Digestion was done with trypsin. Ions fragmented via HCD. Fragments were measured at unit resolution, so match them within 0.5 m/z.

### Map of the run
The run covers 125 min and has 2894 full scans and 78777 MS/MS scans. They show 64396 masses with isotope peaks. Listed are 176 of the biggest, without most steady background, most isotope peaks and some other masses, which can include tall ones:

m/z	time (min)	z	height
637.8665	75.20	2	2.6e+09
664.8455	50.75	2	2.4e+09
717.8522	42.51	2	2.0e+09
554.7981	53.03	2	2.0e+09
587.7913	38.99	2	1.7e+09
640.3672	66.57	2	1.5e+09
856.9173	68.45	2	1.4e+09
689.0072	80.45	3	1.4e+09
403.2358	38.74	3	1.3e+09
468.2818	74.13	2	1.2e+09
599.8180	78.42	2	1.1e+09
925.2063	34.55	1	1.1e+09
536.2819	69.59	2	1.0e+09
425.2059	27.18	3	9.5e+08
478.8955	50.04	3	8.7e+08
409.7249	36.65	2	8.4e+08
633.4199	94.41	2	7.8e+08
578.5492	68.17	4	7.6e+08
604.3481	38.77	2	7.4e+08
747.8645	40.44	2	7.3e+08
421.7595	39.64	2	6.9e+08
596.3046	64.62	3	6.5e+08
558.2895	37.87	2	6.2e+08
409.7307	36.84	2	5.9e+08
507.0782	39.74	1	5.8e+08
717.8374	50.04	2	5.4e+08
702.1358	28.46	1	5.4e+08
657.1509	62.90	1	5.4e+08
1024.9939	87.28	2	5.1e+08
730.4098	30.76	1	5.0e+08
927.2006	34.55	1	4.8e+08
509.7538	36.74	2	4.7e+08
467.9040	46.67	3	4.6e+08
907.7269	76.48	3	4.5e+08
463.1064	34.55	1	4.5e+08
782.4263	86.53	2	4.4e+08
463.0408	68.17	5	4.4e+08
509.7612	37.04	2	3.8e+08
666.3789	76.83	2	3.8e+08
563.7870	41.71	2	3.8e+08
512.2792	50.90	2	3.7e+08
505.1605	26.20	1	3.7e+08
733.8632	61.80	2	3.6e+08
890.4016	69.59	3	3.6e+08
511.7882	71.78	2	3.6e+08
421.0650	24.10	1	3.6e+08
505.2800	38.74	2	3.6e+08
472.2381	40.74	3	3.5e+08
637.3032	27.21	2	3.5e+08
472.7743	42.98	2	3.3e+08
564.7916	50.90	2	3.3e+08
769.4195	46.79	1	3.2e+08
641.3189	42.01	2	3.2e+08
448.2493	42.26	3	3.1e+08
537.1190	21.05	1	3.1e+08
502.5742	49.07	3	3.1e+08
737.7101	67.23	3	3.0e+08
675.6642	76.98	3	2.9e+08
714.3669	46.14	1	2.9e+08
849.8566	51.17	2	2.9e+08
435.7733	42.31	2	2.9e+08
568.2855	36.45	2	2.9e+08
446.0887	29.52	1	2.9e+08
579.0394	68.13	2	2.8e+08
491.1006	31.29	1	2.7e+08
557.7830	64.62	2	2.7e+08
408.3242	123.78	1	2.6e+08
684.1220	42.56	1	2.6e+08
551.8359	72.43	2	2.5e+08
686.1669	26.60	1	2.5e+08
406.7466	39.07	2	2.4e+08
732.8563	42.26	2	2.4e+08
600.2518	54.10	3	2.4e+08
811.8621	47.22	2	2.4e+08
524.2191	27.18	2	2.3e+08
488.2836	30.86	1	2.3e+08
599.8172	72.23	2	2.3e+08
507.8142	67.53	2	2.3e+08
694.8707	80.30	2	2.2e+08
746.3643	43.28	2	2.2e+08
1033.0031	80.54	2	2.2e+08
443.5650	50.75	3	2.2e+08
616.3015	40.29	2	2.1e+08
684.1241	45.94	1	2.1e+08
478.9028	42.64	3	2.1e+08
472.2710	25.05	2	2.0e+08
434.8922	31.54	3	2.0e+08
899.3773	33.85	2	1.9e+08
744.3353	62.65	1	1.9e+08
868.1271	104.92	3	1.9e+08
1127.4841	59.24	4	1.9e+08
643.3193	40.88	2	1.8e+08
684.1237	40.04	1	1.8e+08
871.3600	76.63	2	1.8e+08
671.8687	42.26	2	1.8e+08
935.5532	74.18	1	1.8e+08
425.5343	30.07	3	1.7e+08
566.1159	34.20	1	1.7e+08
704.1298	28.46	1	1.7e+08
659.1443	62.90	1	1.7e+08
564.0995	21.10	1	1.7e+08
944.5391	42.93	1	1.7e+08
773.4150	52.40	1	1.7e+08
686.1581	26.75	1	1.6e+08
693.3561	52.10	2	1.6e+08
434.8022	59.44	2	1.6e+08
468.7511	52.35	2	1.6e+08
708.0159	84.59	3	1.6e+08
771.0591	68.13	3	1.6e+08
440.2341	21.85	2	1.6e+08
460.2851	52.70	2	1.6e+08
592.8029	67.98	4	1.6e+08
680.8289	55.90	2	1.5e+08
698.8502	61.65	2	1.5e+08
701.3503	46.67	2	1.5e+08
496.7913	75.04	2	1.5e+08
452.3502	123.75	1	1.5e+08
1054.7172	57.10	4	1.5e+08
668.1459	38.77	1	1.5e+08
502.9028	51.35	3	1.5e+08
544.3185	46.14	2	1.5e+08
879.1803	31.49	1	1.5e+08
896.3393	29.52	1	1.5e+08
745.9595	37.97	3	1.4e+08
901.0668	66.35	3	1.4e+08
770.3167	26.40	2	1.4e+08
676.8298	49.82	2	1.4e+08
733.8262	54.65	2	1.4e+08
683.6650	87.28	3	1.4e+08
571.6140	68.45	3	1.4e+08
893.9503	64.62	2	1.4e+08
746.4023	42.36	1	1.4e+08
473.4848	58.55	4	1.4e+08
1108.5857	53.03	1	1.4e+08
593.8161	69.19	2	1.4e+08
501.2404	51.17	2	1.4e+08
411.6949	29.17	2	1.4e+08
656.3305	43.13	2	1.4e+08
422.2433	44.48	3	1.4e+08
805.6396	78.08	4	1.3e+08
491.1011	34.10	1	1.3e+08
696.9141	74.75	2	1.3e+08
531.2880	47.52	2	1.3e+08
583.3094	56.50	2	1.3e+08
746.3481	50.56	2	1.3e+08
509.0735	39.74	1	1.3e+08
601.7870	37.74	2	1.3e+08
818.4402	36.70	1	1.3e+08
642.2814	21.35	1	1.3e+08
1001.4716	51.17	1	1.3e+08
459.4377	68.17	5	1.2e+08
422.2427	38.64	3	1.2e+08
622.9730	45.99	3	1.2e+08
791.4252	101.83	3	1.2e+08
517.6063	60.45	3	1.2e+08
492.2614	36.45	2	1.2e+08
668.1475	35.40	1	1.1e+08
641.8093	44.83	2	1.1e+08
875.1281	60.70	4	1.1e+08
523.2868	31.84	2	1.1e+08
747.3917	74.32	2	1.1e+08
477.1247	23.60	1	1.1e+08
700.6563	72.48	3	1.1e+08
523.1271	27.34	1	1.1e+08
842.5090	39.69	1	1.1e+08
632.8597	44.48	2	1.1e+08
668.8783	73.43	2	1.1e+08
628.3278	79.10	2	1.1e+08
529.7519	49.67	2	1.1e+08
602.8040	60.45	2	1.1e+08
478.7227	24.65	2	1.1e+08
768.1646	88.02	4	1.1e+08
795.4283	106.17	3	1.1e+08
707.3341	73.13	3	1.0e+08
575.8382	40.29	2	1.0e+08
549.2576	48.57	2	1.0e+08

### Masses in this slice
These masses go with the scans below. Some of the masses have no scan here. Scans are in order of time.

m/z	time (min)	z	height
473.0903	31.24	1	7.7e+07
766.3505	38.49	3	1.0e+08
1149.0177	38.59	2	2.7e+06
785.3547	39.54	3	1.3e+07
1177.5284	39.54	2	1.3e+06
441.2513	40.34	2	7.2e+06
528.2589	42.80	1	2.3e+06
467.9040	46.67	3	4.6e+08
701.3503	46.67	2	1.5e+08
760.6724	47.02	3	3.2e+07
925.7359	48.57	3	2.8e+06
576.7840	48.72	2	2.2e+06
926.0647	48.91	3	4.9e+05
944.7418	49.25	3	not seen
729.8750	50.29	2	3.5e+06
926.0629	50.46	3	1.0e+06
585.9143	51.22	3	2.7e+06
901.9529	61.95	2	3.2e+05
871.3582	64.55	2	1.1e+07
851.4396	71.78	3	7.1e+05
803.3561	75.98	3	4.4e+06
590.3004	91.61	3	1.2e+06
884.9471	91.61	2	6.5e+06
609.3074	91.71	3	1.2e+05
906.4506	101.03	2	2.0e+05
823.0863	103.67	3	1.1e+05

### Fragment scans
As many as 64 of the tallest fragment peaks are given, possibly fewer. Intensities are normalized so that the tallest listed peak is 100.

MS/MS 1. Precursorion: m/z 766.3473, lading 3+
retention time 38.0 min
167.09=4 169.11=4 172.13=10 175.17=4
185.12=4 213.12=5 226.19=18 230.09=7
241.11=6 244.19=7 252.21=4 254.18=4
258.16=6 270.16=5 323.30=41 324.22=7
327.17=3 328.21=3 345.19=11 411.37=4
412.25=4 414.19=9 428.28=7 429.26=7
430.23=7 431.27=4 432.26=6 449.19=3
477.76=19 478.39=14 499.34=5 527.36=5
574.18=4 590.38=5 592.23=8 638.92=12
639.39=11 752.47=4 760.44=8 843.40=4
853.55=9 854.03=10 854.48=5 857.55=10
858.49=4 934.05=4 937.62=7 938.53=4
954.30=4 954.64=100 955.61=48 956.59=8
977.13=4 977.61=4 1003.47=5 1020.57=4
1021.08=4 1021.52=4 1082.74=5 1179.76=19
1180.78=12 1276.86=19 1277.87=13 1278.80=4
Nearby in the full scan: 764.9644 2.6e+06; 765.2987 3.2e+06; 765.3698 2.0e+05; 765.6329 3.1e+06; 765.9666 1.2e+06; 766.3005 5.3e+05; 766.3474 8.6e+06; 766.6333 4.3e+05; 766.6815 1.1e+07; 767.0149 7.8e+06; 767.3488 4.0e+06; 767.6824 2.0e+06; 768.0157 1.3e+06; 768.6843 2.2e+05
Sequences that fit: {"C(cam)PSSC(cam)PATC(cam)PPKPPTC(cam)APGVR": 0.99}
Fragment ions: 175.17 is y1, 258.16 is b2, 327.17 is b3-H2O, 345.19 is b3, 411.37 is y4-NH3, 414.19 is b4-H2O, 428.28 is y4, 432.26 is b4, 477.76 is y9^2+, 499.34 is y5, 590.38 is y11^2+, 592.23 is b5, 638.92 is y12^2+, 760.44 is y7 or b7, 843.40 is b8-H2O, 853.55 is y16^2+, 857.55 is y8, 858.49 is y8 13C, 937.62 is y9-NH3, 938.53 is y9-NH3 13C, 954.64 is y9, 955.61 is y9 13C, 977.13 is y18^2+, 1020.57 is y19^2+, 1021.52 is b9, 1082.74 is y10, 1179.76 is y11, 1180.78 is y11 13C, 1276.86 is y12, 1277.87 is y12 13C

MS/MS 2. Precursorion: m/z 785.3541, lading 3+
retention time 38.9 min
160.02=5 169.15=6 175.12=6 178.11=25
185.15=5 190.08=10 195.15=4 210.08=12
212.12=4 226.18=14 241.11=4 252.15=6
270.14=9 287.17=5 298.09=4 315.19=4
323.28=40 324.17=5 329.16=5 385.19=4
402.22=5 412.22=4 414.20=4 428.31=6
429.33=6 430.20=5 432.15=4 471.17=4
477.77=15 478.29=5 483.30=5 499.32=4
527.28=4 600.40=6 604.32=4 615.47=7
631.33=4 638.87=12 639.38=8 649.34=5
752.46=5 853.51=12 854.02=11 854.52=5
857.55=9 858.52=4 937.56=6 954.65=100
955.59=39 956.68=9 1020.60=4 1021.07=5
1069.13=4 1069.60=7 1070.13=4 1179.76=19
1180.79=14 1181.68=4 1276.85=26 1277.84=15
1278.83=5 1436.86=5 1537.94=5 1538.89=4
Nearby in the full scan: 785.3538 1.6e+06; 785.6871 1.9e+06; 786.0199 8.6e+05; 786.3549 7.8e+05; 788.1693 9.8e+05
Compared with scan 1, this peptide measures about 57.02 Da heavier. The peaks in common include scan 1's y8, y9, y9^2+, y11, y12, y12^2+, y16^2+ and y19^2+. Moved by the same mass: that scan's b2 to 315.19, b3 to 402.22, b5 to 649.34.
Sequences that fit: {"(cam)-C(cam)PSSC(cam)PATC(cam)PPKPPTC(cam)APGVR": 0.85}
Fragment ions: 175.12 is y1, 190.08 is a1, 287.17 is a2, 315.19 is b2, 402.22 is b3, 428.31 is y4, 477.77 is y9^2+, 499.32 is y5, 631.33 is b5-H2O, 638.87 is y12^2+, 649.34 is b5, 853.51 is y16^2+, 857.55 is y8, 858.52 is y8 13C, 937.56 is y9-NH3, 954.65 is y9, 955.59 is y9 13C, 1020.60 is y19^2+, 1069.13 is y20^2+, 1179.76 is y11, 1180.79 is y11 13C, 1276.85 is y12, 1277.84 is y12 13C, 1436.86 is y13, 1537.94 is y14, 1538.89 is y14 13C

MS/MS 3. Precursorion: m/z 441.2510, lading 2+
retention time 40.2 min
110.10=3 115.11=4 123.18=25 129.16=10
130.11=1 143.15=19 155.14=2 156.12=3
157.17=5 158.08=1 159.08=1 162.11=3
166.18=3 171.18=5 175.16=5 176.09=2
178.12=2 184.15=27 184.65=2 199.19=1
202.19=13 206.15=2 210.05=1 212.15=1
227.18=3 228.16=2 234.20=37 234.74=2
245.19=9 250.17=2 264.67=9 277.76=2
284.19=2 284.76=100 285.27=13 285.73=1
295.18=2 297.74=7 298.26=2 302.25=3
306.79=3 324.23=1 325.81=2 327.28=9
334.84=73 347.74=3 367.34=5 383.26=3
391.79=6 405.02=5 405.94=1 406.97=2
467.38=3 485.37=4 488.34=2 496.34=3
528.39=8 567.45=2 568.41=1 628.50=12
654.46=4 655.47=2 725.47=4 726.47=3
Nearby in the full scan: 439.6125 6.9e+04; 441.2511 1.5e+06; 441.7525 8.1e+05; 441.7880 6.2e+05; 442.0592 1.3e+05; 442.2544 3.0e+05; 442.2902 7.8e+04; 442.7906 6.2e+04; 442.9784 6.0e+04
Sequences that fit: {"GVASALAHR": 0.80}
Fragment ions: 110.10 is Imm-H, 129.16 is a2, 175.16 is y1, 383.26 is y3, 496.34 is y4, 654.46 is y6, 725.47 is y7

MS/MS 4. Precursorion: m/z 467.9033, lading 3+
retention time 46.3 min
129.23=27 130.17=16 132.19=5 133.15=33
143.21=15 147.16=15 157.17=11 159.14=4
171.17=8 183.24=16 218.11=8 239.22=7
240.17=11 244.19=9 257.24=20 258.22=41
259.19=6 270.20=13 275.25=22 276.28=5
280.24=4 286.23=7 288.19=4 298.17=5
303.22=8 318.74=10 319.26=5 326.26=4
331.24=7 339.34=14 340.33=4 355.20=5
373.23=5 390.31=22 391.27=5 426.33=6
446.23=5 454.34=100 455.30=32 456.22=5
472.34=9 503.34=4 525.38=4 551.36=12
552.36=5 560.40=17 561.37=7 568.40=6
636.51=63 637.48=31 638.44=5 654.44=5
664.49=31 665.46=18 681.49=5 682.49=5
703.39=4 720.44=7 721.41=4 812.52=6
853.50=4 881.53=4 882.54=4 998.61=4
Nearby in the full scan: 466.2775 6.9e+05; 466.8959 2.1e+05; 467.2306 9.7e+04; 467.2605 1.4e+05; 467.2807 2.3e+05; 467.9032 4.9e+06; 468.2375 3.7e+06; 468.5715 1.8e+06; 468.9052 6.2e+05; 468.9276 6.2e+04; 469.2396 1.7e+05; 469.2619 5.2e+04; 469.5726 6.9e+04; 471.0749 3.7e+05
Sequences that fit: {"EWRPIC(cam)GIDQK": 0.99}
Fragment ions: 129.23 is y1-H2O or y2-H2O^2+, 147.16 is y1, 159.14 is Imm-W, 257.24 is y2-H2O, 258.22 is y2-NH3, 275.25 is y2, 288.19 is a2, 298.17 is b2-H2O, 373.23 is y3-NH3, 390.31 is y3, 391.27 is y3 13C, 454.34 is b3-H2O, 455.30 is b3-H2O 13C, 472.34 is b3, 503.34 is y4, 551.36 is b4-H2O, 560.40 is y5, 561.37 is y5 13C, 703.39 is y6-NH3, 720.44 is y6, 721.41 is y6 13C, 881.53 is b7-H2O

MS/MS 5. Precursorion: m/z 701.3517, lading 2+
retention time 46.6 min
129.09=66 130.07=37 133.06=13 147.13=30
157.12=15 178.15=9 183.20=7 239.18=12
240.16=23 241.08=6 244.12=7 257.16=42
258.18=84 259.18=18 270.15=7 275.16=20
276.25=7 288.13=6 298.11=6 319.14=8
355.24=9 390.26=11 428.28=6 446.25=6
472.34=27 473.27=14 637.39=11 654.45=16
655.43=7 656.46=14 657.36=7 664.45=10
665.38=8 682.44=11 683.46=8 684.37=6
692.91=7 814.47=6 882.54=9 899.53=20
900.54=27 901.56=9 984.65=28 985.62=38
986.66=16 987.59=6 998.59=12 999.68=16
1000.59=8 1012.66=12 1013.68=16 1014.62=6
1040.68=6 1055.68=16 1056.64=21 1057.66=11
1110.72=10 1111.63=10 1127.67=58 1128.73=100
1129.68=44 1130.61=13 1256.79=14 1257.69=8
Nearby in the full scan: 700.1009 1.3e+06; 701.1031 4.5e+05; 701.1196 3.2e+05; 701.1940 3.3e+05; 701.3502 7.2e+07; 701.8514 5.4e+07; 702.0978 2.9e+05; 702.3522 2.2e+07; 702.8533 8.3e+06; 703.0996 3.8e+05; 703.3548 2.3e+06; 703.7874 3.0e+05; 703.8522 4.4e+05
Same neutral mass as scan 4, at another charge and at about the same time. The peaks in common include scan 4's b3, y1, y2 and y3.
Sequences that fit: {"EWRPIC(cam)GIDQK": 0.99}
Fragment ions: 129.09 is y1-H2O, 147.13 is y1, 257.16 is y2-H2O, 258.18 is y2-NH3, 275.16 is y2, 288.13 is a2, 298.11 is b2-H2O, 390.26 is y3, 472.34 is b3, 654.45 is a5, 664.45 is b5-H2O, 682.44 is b5, 814.47 is a6, 882.54 is b7-NH3, 899.53 is b7, 1012.66 is b8, 1110.72 is b9-NH3, 1127.67 is b9

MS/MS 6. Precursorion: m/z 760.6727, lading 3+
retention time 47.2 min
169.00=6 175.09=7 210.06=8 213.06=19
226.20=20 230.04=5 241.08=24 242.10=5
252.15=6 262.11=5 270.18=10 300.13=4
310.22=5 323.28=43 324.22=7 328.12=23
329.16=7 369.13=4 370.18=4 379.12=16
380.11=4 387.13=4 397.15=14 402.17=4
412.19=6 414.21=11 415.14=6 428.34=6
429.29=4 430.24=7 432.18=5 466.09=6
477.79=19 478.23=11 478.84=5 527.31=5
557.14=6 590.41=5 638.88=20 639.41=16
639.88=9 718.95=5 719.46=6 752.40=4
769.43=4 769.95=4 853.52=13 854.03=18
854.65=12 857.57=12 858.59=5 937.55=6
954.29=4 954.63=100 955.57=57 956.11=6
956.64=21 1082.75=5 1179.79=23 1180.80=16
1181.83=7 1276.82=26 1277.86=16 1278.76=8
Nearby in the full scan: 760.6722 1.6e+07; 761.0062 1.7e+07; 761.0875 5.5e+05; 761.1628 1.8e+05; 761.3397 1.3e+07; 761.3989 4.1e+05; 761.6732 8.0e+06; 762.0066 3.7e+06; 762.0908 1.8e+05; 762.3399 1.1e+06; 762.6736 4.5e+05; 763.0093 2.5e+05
Against scan 1, this peptide measures about 17.02 Da lighter. The peaks in common include scan 1's y9, y9^2+, y10, y11, y11^2+, y12, y12^2+ and y16^2+. Moved by the same mass: scan 1's b2 to 241.08, b3 to 328.12.
Sequences that fit: {"C(pyrocam)PSSC(cam)PATC(cam)PPKPPTC(cam)APGVR": 0.75}
Fragment ions: 241.08 is b2, 300.13 is a3, 310.22 is b3-H2O, 328.12 is b3, 397.15 is b4-H2O, 428.34 is y4, 477.79 is y9^2+, 590.41 is y11^2+, 638.88 is y12^2+, 718.95 is y13^2+, 769.43 is y14^2+, 853.52 is y16^2+, 857.57 is y8, 858.59 is y8 13C, 937.55 is y9-NH3, 954.63 is y9, 955.57 is y9 13C, 1082.75 is y10, 1179.79 is y11, 1180.80 is y11 13C, 1276.82 is y12, 1277.86 is y12 13C

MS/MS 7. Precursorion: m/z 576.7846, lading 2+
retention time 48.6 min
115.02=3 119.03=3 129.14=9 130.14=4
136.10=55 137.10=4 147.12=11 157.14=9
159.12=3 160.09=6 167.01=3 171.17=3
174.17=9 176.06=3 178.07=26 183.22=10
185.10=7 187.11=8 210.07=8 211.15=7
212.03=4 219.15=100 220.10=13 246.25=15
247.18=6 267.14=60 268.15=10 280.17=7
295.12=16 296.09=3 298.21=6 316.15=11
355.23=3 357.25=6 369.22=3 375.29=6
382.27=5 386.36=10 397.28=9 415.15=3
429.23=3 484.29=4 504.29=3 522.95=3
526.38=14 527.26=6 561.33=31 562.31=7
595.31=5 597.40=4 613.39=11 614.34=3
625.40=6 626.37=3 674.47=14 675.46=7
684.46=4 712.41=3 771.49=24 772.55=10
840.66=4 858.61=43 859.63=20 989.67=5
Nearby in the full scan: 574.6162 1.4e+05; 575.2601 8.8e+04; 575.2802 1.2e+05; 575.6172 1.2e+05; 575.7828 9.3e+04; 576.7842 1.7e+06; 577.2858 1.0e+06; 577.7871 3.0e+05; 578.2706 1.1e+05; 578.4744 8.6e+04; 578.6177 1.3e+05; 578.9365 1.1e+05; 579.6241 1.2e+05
Sequences that fit: {"YMSPLGEEVK": 0.99}
Fragment ions: 129.14 is y1-H2O, 147.12 is y1, 246.25 is y2, 267.14 is a2, 295.12 is b2, 357.25 is y3-H2O, 375.29 is y3, 382.27 is b3, 386.36 is y7^2+, 504.29 is y4, 561.33 is y5, 562.31 is y5 13C, 674.47 is y6, 675.46 is y6 13C, 771.49 is y7, 772.55 is y7 13C, 858.61 is y8, 859.63 is y8 13C, 989.67 is y9

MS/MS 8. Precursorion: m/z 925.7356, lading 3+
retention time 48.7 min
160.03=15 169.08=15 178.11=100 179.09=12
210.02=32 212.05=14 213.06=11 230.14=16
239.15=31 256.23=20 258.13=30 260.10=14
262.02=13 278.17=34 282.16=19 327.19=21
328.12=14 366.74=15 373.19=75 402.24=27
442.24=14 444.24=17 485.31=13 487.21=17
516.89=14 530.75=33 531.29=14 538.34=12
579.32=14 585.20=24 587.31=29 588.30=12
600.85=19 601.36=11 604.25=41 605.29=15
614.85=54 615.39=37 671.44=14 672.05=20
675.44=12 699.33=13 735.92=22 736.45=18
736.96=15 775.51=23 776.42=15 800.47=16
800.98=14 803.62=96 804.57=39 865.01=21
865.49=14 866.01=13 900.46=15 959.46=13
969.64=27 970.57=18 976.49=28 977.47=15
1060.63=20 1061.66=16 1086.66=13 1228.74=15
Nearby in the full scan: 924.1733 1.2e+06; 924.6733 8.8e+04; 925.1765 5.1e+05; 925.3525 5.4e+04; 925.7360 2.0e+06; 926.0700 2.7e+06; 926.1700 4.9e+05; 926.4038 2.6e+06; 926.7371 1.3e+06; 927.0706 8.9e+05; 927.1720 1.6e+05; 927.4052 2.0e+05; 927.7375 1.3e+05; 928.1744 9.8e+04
Sequences that fit: {"VRPANHGAPC(cam)PALEEEAPC(cam)DPDNC(cam)V": 0.99}
Fragment ions: 239.15 is b2-NH3, 256.23 is b2, 260.10 is y2-H2O, 278.17 is y2, 366.74 is b7^2+, 402.24 is b8^2+, 530.75 is b10^2+, 538.34 is b5, 579.32 is b11^2+, 587.31 is y5-NH3, 588.30 is y5-NH3 13C, 604.25 is y5, 605.29 is y5 13C, 614.85 is b12^2+, 671.44 is b13^2+, 675.44 is b6, 735.92 is b14^2+, 775.51 is a8, 800.47 is b15^2+, 803.62 is b8, 804.57 is b8 13C, 865.01 is b16^2+, 900.46 is b9 or b17^2+, 959.46 is y8-NH3, 976.49 is y8, 977.47 is y8 13C, 1060.63 is b10, 1061.66 is b10 13C, 1086.66 is b20^2+, 1228.74 is b12

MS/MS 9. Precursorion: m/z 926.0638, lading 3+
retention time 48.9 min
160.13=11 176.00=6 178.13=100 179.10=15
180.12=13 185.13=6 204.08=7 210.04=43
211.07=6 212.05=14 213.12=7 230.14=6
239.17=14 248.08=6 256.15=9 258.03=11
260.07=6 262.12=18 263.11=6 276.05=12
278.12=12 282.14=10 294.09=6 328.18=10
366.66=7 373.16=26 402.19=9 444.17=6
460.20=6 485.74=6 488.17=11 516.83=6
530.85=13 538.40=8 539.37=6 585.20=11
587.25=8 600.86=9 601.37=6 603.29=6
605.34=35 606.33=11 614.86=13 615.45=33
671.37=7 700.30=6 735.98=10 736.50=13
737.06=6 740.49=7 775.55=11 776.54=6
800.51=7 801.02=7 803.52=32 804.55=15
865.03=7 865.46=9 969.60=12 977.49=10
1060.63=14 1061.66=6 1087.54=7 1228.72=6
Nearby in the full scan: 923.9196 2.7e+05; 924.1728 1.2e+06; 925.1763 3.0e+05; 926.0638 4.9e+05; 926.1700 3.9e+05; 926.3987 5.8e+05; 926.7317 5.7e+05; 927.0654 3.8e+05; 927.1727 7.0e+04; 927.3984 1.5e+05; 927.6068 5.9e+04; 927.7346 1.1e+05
Relative to scan 8, the neutral mass is about 0.98 Da heavier. Recurring here: that scan's b10^2+, b12, b12^2+, b13^2+, b14^2+, b15^2+, b16^2+ and y2.
Sequences that fit: {"VRPANHGAPC(cam)PALEEEAPC(cam)DPDN(deam)C(cam)V": 0.95}
Fragment ions: 239.17 is b2-NH3, 256.15 is b2, 278.12 is y2, 402.19 is b8^2+, 530.85 is b10^2+, 538.40 is b5, 587.25 is y5-H2O, 600.86 is b17^3+, 605.34 is y5, 606.33 is y5 13C, 614.86 is b12^2+, 671.37 is b13^2+, 735.98 is b14^2+, 775.55 is a8, 800.51 is b15^2+, 803.52 is b8, 804.55 is b8 13C, 865.03 is b16^2+, 977.49 is y8, 1060.63 is b10, 1061.66 is b10 13C, 1228.72 is b12

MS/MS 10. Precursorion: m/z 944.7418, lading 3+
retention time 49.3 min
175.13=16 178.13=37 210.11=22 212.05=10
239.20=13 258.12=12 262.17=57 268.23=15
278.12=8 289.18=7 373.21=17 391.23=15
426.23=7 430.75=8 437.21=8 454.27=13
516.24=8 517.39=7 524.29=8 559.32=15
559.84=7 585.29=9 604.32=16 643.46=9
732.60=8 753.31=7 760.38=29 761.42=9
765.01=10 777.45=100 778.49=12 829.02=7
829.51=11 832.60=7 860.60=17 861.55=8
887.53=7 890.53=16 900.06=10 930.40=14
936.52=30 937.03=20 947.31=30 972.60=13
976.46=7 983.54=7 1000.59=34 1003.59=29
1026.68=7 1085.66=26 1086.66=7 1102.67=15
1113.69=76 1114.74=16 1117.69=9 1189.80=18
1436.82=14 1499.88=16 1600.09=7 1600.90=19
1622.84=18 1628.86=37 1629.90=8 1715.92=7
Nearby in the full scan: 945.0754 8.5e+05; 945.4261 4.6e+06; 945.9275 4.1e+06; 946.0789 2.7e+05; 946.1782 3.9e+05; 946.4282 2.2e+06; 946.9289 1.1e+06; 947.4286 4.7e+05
Sequences that fit: {"VRPANH(cam)GAPC(cam)PALEEEAPC(cam)DPDNC(cam)V": 0.30, "(cam)-VRPANHGAPC(cam)PALEEEAPC(cam)DPDNC(cam)V": 0.05}
Fragment ions (best match): 239.20 is b2-NH3, 278.12 is y2, 430.75 is b8^2+, 559.32 is b10^2+, 604.32 is y5, 643.46 is b12^2+, 732.60 is b6, 829.02 is b15^2+, 832.60 is a8, 860.60 is b8, 861.55 is b8 13C, 976.46 is y8, 1117.69 is b10, 1715.92 is y15

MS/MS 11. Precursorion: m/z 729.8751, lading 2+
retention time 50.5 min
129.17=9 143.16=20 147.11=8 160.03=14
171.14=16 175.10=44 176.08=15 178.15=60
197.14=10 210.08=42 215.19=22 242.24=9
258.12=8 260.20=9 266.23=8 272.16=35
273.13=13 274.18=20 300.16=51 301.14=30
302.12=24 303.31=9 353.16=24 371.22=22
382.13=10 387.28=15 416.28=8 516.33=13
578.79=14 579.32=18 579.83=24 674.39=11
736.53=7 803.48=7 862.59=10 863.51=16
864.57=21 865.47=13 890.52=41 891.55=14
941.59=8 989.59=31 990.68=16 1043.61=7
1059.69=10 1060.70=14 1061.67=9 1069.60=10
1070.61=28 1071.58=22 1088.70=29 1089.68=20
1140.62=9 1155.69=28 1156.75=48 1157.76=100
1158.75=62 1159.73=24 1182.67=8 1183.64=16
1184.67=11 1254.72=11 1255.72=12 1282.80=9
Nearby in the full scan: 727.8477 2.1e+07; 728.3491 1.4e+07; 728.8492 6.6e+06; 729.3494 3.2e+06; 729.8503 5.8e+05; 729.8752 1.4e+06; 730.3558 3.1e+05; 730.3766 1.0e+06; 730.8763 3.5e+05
Sequences that fit: {"EIQVVSEEELQR": 0.99}
Fragment ions: 175.10 is y1, 215.19 is a2, 353.16 is b3-H2O, 371.22 is b3, 416.28 is y3, 674.39 is y5, 803.48 is y6, 890.52 is y7, 891.55 is y7 13C, 989.59 is y8, 990.68 is y8 13C, 1043.61 is b9, 1070.61 is y9-H2O, 1071.58 is y9-H2O 13C, 1088.70 is y9, 1089.68 is y9 13C, 1156.75 is b10

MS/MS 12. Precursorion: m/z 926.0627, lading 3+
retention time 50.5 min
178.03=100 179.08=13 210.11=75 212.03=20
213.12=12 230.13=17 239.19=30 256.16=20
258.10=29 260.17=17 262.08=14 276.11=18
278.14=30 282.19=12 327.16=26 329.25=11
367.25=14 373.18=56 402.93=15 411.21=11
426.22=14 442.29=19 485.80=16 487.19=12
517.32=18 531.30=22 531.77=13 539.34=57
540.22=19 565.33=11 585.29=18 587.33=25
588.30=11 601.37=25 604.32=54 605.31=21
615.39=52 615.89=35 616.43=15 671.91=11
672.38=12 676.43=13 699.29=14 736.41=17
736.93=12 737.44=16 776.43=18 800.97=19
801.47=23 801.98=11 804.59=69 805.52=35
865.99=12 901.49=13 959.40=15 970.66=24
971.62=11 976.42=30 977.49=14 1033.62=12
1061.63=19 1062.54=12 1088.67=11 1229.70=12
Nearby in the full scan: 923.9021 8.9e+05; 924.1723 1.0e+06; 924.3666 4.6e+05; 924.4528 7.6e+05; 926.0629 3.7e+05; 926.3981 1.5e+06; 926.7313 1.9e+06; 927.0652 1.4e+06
The same precursor as scan 9, but 2 min later. A modification may sit on another residue here, which would move the fragments between the two sites. The peaks in common include that scan's b2, b10^2+, b14^2+, b15^2+ and y2.
Sequences that fit: {"VRPAN(deam)HGAPC(cam)PALEEEAPC(cam)DPDNC(cam)V": 0.95}
Fragment ions: 239.19 is b2-NH3, 256.16 is b2, 260.17 is y2-H2O, 278.14 is y2, 367.25 is b7^2+, 402.93 is b8^2+, 531.30 is b10^2+, 539.34 is b5, 540.22 is b5 13C, 604.32 is y5, 605.31 is y5 13C, 615.39 is b12^2+, 671.91 is b13^2+, 676.43 is b6, 736.41 is b14^2+, 776.43 is a8, 800.97 is b15^2+, 804.59 is b8, 805.52 is b8 13C, 901.49 is b9, 959.40 is y8-NH3, 976.42 is y8, 977.49 is y8 13C, 1061.63 is b10, 1062.54 is b10 13C, 1229.70 is b12

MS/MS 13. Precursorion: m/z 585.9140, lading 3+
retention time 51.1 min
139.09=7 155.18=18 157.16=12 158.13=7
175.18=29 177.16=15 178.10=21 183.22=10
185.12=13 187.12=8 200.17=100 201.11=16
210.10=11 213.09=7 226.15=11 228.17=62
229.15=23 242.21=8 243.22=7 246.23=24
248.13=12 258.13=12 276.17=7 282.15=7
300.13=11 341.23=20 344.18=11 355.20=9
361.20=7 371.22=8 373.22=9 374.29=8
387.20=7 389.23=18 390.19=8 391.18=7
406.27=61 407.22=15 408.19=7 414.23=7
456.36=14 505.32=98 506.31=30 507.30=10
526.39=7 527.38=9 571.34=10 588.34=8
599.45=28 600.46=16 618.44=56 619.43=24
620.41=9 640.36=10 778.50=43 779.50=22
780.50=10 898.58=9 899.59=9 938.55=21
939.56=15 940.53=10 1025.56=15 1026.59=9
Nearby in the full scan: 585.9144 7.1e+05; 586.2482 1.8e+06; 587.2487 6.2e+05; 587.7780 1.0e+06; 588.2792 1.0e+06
Sequences that fit: {"(cam)-AVLDDC(cam)SC(cam)C(cam)LVC(cam)AR": 0.75}
Fragment ions: 157.16 is y1-H2O, 175.18 is y1, 200.17 is a2, 210.10 is b2-H2O, 228.17 is b2, 246.23 is y2, 341.23 is b3, 389.23 is y3-NH3, 406.27 is y3, 407.22 is y3 13C, 456.36 is b4, 505.32 is y4, 506.31 is y4 13C, 571.34 is b5, 618.44 is y5, 619.43 is y5 13C, 778.50 is y6, 779.50 is y6 13C, 938.55 is y7, 939.56 is y7 13C, 1025.56 is y8, 1026.59 is y8 13C

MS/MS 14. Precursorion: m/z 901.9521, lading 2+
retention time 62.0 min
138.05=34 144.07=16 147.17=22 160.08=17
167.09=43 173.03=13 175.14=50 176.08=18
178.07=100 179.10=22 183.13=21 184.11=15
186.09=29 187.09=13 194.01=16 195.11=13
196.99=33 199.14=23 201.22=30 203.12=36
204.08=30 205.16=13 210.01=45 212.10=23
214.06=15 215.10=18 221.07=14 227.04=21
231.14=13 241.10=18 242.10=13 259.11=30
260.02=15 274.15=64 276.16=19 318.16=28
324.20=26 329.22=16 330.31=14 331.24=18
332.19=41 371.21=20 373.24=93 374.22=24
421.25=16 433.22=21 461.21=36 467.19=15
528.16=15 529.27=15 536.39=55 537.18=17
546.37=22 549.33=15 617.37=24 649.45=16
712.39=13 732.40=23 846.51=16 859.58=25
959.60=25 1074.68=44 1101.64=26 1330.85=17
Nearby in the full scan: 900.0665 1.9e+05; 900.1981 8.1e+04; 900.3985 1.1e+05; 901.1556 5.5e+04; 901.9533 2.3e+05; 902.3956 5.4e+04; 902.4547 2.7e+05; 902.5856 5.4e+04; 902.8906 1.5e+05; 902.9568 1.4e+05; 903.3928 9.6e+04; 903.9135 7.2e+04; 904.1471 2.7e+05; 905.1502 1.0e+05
Sequences that fit: {"MAEEIQGANPILYPEK": 0.99}
Fragment ions: 147.17 is y1, 175.14 is a2, 203.12 is b2, 276.16 is y2, 332.19 is b3, 373.24 is y3, 374.22 is y3 13C, 433.22 is a4, 461.21 is b4, 536.39 is y4, 546.37 is a5, 649.45 is y5, 859.58 is y7, 1101.64 is y10

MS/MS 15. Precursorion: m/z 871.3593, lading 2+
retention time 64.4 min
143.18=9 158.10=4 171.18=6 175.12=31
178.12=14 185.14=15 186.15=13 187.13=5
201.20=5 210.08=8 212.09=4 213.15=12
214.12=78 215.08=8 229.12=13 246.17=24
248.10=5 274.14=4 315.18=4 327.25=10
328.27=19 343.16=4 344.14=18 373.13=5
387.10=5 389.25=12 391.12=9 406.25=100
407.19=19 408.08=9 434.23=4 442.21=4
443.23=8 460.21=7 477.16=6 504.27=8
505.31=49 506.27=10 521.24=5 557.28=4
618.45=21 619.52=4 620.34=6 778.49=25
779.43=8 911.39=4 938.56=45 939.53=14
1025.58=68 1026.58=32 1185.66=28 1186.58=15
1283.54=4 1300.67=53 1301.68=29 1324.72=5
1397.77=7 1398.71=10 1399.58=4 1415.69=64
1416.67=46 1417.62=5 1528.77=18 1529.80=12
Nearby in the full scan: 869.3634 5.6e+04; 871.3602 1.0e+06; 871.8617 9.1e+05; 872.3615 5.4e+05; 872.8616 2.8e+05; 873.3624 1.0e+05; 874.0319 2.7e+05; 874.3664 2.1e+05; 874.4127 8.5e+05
Sequences that fit: {"(carb)-AVLDDC(cam)SC(cam)C(cam)LVC(cam)AR": 0.80}
Fragment ions: 158.10 is y1-NH3, 175.12 is y1, 214.12 is b2, 229.12 is y2-NH3, 246.17 is y2, 327.25 is b3, 389.25 is y3-NH3, 406.25 is y3, 407.19 is y3 13C, 442.21 is b4, 505.31 is y4, 506.27 is y4 13C, 557.28 is b5, 618.45 is y5, 619.52 is y5 13C, 778.49 is y6, 779.43 is y6 13C, 938.56 is y7, 939.53 is y7 13C, 1025.58 is y8, 1026.58 is y8 13C, 1185.66 is y9, 1186.58 is y9 13C, 1283.54 is y10-NH3, 1300.67 is y10, 1301.68 is y10 13C, 1397.77 is y11-H2O, 1398.71 is y11-NH3, 1399.58 is y11-NH3 13C, 1415.69 is y11, 1416.67 is y11 13C, 1528.77 is y12, 1529.80 is y12 13C

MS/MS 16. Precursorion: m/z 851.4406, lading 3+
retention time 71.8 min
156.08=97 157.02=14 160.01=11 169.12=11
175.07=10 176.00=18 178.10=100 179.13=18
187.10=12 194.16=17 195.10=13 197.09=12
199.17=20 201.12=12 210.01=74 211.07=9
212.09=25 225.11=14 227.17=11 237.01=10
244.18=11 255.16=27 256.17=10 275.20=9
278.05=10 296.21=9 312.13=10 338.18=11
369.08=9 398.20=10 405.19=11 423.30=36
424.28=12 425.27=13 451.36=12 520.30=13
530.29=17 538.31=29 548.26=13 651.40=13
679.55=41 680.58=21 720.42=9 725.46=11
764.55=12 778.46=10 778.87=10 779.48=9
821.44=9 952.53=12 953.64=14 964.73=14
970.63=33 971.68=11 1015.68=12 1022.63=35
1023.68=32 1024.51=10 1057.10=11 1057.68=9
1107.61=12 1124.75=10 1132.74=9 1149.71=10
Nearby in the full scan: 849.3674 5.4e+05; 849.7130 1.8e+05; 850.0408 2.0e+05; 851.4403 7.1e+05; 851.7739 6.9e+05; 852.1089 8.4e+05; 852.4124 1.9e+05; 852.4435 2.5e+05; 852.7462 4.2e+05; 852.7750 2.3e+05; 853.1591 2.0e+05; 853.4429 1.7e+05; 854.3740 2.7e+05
Sequences that fit: {"LLSHSLLVTLAC(cam)HHPSDFTPAVH": 0.99}
Fragment ions: 156.08 is y1, 199.17 is a2, 227.17 is b2, 255.16 is y2, 296.21 is b3-H2O, 405.19 is y4-H2O, 423.30 is y4, 424.28 is y4 13C, 451.36 is b4, 520.30 is b5-H2O, 538.31 is b5, 651.40 is b6, 764.55 is b7, 964.73 is b9, 970.63 is y9, 971.68 is y9 13C, 1107.61 is y10, 1149.71 is b21^2+

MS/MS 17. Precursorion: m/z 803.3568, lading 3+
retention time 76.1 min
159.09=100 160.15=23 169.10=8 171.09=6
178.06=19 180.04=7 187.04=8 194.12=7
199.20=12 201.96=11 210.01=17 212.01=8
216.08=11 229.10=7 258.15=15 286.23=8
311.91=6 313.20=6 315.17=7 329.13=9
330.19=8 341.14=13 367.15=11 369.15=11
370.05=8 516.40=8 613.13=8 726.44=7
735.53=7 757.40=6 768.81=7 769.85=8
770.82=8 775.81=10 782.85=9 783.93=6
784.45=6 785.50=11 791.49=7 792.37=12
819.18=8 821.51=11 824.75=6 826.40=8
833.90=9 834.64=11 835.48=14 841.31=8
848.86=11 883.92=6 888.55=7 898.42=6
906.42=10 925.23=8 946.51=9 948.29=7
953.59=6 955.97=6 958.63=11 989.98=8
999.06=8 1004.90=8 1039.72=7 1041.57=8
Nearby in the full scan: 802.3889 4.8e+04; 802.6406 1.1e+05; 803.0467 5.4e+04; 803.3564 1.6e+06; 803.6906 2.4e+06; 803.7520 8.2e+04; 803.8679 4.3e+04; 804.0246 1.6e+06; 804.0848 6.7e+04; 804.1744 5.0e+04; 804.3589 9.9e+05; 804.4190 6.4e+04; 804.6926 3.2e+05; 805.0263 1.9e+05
Sequences that fit: unidentified

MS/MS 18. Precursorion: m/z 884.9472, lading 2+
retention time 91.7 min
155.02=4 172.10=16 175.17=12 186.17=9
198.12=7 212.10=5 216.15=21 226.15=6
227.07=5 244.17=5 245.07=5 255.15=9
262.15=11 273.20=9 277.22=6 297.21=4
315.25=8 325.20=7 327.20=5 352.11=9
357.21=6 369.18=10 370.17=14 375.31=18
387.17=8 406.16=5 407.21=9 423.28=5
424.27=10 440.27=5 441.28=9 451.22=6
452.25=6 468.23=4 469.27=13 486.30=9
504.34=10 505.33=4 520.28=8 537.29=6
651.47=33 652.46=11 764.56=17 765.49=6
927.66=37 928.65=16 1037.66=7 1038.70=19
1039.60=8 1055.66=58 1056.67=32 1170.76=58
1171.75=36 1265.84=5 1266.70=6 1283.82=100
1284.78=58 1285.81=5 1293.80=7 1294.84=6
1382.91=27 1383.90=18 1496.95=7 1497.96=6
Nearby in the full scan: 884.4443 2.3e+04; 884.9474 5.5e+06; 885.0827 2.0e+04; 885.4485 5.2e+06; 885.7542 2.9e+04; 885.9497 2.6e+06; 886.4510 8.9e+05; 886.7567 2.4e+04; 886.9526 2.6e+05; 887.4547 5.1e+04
Sequences that fit: {"GNTNVLDQYIFELSR": 0.99}
Fragment ions: 155.02 is b2-NH3, 172.10 is b2, 175.17 is y1, 244.17 is y2-H2O, 255.15 is b3-H2O, 262.15 is y2, 273.20 is b3, 357.21 is y3-H2O, 369.18 is b4-H2O, 370.17 is b4-NH3, 375.31 is y3, 387.17 is b4, 468.23 is b5-H2O, 469.27 is b5-NH3, 486.30 is b5, 504.34 is y4, 505.33 is y4 13C, 651.47 is y5, 652.46 is y5 13C, 764.56 is y6, 765.49 is y6 13C, 927.66 is y7, 928.65 is y7 13C, 1037.66 is y8-H2O, 1038.70 is y8-NH3, 1039.60 is y8-NH3 13C, 1055.66 is y8, 1056.67 is y8 13C, 1170.76 is y9, 1171.75 is y9 13C, 1266.70 is y10-NH3, 1283.82 is y10, 1284.78 is y10 13C, 1382.91 is y11, 1383.90 is y11 13C, 1496.95 is y12, 1497.96 is y12 13C

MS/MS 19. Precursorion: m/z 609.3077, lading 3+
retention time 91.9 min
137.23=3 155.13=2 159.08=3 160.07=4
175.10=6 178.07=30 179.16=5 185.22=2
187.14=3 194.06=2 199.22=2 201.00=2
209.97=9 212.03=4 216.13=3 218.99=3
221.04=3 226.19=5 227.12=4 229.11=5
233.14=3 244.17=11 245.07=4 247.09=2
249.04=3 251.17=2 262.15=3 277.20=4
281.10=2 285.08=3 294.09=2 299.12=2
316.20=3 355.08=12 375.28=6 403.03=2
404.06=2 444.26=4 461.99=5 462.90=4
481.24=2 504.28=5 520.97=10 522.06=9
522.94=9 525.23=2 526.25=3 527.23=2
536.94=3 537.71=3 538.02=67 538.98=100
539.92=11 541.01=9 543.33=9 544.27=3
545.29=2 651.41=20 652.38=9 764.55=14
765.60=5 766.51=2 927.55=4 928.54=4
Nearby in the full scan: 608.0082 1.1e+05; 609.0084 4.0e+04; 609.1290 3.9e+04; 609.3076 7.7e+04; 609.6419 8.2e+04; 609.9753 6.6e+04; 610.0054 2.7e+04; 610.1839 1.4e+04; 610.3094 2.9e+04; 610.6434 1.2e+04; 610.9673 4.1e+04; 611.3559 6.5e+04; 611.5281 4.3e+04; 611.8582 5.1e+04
Compared with scan 18, this peptide measures about 57.02 Da heavier. The peaks in common include scan 18's y1, y2, y3, y4, y5, y6 and y7. Moved by the same mass: that scan's b2 to 229.11, b4 to 444.26, b5 to 543.33.
Sequences that fit: {"(cam)-GNTNVLDQYIFELSR": 0.70}
Fragment ions: 175.10 is y1, 229.11 is b2, 244.17 is y2-H2O, 262.15 is y2, 375.28 is y3, 444.26 is b4, 504.28 is y4, 522.94 is b9-H2O^2+, 526.25 is b5-NH3, 543.33 is b5, 544.27 is b5 13C, 651.41 is y5, 652.38 is y5 13C, 764.55 is y6, 765.60 is y6 13C, 927.55 is y7

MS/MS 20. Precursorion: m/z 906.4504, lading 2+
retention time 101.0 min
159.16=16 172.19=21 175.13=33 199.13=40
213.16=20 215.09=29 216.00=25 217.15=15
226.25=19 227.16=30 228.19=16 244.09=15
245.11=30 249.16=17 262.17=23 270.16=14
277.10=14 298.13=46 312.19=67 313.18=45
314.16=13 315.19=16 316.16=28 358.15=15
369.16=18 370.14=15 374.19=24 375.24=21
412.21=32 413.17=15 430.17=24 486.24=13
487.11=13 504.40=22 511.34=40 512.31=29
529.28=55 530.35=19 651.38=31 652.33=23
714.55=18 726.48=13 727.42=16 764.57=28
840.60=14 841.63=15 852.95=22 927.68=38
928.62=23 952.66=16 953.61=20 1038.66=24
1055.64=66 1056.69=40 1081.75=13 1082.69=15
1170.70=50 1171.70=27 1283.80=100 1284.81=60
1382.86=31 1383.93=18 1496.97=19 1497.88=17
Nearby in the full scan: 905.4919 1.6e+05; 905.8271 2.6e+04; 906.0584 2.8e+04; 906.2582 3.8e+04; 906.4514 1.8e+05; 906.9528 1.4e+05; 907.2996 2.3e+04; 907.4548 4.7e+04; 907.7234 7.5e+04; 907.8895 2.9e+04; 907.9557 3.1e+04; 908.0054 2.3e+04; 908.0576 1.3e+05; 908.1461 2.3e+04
Relative to scan 18, this peptide measures about 43.01 Da heavier. Shared peaks include that scan's y5, y6, y7, y8, y9, y10, y11 and y12. Shifted by that mass: scan 18's b2 to 215.09, b3 to 316.16, b4 to 430.17, b5 to 529.28.
Sequences that fit: {"(carb)-GNTNVLDQYIFELSR": 0.75}
Fragment ions: 175.13 is y1, 215.09 is b2, 245.11 is y2-NH3, 262.17 is y2, 298.13 is b3-H2O, 316.16 is b3, 412.21 is b4-H2O, 430.17 is b4, 486.24 is y4-H2O, 504.40 is y4, 511.34 is b5-H2O, 529.28 is b5, 530.35 is b5 13C, 651.38 is y5, 764.57 is y6, 927.68 is y7, 928.62 is y7 13C, 1038.66 is y8-NH3, 1055.64 is y8, 1056.69 is y8 13C, 1170.70 is y9, 1171.70 is y9 13C, 1283.80 is y10, 1284.81 is y10 13C, 1382.86 is y11, 1383.93 is y11 13C, 1496.97 is y12, 1497.88 is y12 13C

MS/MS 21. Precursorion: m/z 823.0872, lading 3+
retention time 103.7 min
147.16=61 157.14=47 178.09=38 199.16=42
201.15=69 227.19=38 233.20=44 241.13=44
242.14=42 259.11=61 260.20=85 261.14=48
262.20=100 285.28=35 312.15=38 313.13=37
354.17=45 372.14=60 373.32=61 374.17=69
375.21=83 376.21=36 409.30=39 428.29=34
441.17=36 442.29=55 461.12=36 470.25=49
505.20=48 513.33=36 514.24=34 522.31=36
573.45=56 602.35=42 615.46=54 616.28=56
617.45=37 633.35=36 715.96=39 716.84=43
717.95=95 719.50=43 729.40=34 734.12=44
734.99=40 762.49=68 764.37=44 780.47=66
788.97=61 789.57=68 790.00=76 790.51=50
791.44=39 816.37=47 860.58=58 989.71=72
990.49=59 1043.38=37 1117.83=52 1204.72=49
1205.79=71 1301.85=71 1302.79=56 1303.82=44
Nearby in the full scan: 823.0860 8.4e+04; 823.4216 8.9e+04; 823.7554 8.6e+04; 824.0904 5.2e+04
Sequences that fit: {"EEIFNFLLC(cam)PSGAEASESLLLK": 0.99}
Fragment ions: 147.16 is y1, 241.13 is b2-H2O, 259.11 is b2, 260.20 is y2, 372.14 is b3, 373.32 is y3, 573.45 is y5, 633.35 is b5, 780.47 is b6, 789.57 is y7, 860.58 is y8, 989.71 is y9, 1204.72 is y12, 1301.85 is y13, 1302.79 is y13 13C

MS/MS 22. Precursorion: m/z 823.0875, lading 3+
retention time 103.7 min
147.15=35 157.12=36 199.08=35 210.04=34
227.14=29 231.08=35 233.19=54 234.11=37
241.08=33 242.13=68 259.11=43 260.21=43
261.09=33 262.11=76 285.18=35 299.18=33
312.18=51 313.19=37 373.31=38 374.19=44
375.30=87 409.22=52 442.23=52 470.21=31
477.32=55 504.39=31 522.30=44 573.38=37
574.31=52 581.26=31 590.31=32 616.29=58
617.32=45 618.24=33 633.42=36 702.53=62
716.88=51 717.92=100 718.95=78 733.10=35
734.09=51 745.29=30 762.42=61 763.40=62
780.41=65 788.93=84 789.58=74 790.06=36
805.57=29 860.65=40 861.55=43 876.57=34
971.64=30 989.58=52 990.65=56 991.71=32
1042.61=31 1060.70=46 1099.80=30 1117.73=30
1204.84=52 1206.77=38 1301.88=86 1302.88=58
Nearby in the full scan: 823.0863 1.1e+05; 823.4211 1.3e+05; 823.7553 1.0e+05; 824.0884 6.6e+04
The same precursor as scan 21 and at about the same time. The peaks in common include that scan's y1, y3, y5, y7, y8, y9, y12 and y13.
Sequences that fit: {"EEIFNFLLC(cam)PSGAEASESLLLK": 0.99}
Fragment ions: 147.15 is y1, 259.11 is b2, 373.31 is y3, 573.38 is y5, 633.42 is b5, 702.53 is y6, 762.42 is b6-H2O, 780.41 is b6, 789.58 is y7, 860.65 is y8, 989.58 is y9, 1060.70 is y10, 1099.80 is y11-H2O, 1117.73 is y11, 1204.84 is y12, 1301.88 is y13, 1302.88 is y13 13C

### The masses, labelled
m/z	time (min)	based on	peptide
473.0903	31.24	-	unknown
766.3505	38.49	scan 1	C(cam)PSSC(cam)PATC(cam)PPKPPTC(cam)APGVR
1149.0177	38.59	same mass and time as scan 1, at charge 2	C(cam)PSSC(cam)PATC(cam)PPKPPTC(cam)APGVR
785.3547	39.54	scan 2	(cam)-C(cam)PSSC(cam)PATC(cam)PPKPPTC(cam)APGVR
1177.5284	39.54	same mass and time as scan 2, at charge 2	(cam)-C(cam)PSSC(cam)PATC(cam)PPKPPTC(cam)APGVR
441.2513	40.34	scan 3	GVASALAHR (uncertain)
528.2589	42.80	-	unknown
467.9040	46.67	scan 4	EWRPIC(cam)GIDQK
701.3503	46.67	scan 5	EWRPIC(cam)GIDQK
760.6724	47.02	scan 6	C(pyrocam)PSSC(cam)PATC(cam)PPKPPTC(cam)APGVR (uncertain)
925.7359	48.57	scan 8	VRPANHGAPC(cam)PALEEEAPC(cam)DPDNC(cam)V
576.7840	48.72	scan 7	YMSPLGEEVK
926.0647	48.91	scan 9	VRPANHGAPC(cam)PALEEEAPC(cam)DPDN(deam)C(cam)V
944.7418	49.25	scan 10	VRPANH(cam)GAPC(cam)PALEEEAPC(cam)DPDNC(cam)V (only a guess)
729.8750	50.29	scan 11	EIQVVSEEELQR
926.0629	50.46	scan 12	VRPAN(deam)HGAPC(cam)PALEEEAPC(cam)DPDNC(cam)V
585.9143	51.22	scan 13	(cam)-AVLDDC(cam)SC(cam)C(cam)LVC(cam)AR (uncertain)
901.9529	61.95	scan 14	MAEEIQGANPILYPEK
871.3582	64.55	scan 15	(carb)-AVLDDC(cam)SC(cam)C(cam)LVC(cam)AR (uncertain)
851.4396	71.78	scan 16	LLSHSLLVTLAC(cam)HHPSDFTPAVH
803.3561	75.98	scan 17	unknown
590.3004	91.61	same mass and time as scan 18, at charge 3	GNTNVLDQYIFELSR
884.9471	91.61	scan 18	GNTNVLDQYIFELSR
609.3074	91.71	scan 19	(cam)-GNTNVLDQYIFELSR (uncertain)
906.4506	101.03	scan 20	(carb)-GNTNVLDQYIFELSR (uncertain)
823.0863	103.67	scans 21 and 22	EEIFNFLLC(cam)PSGAEASESLLLK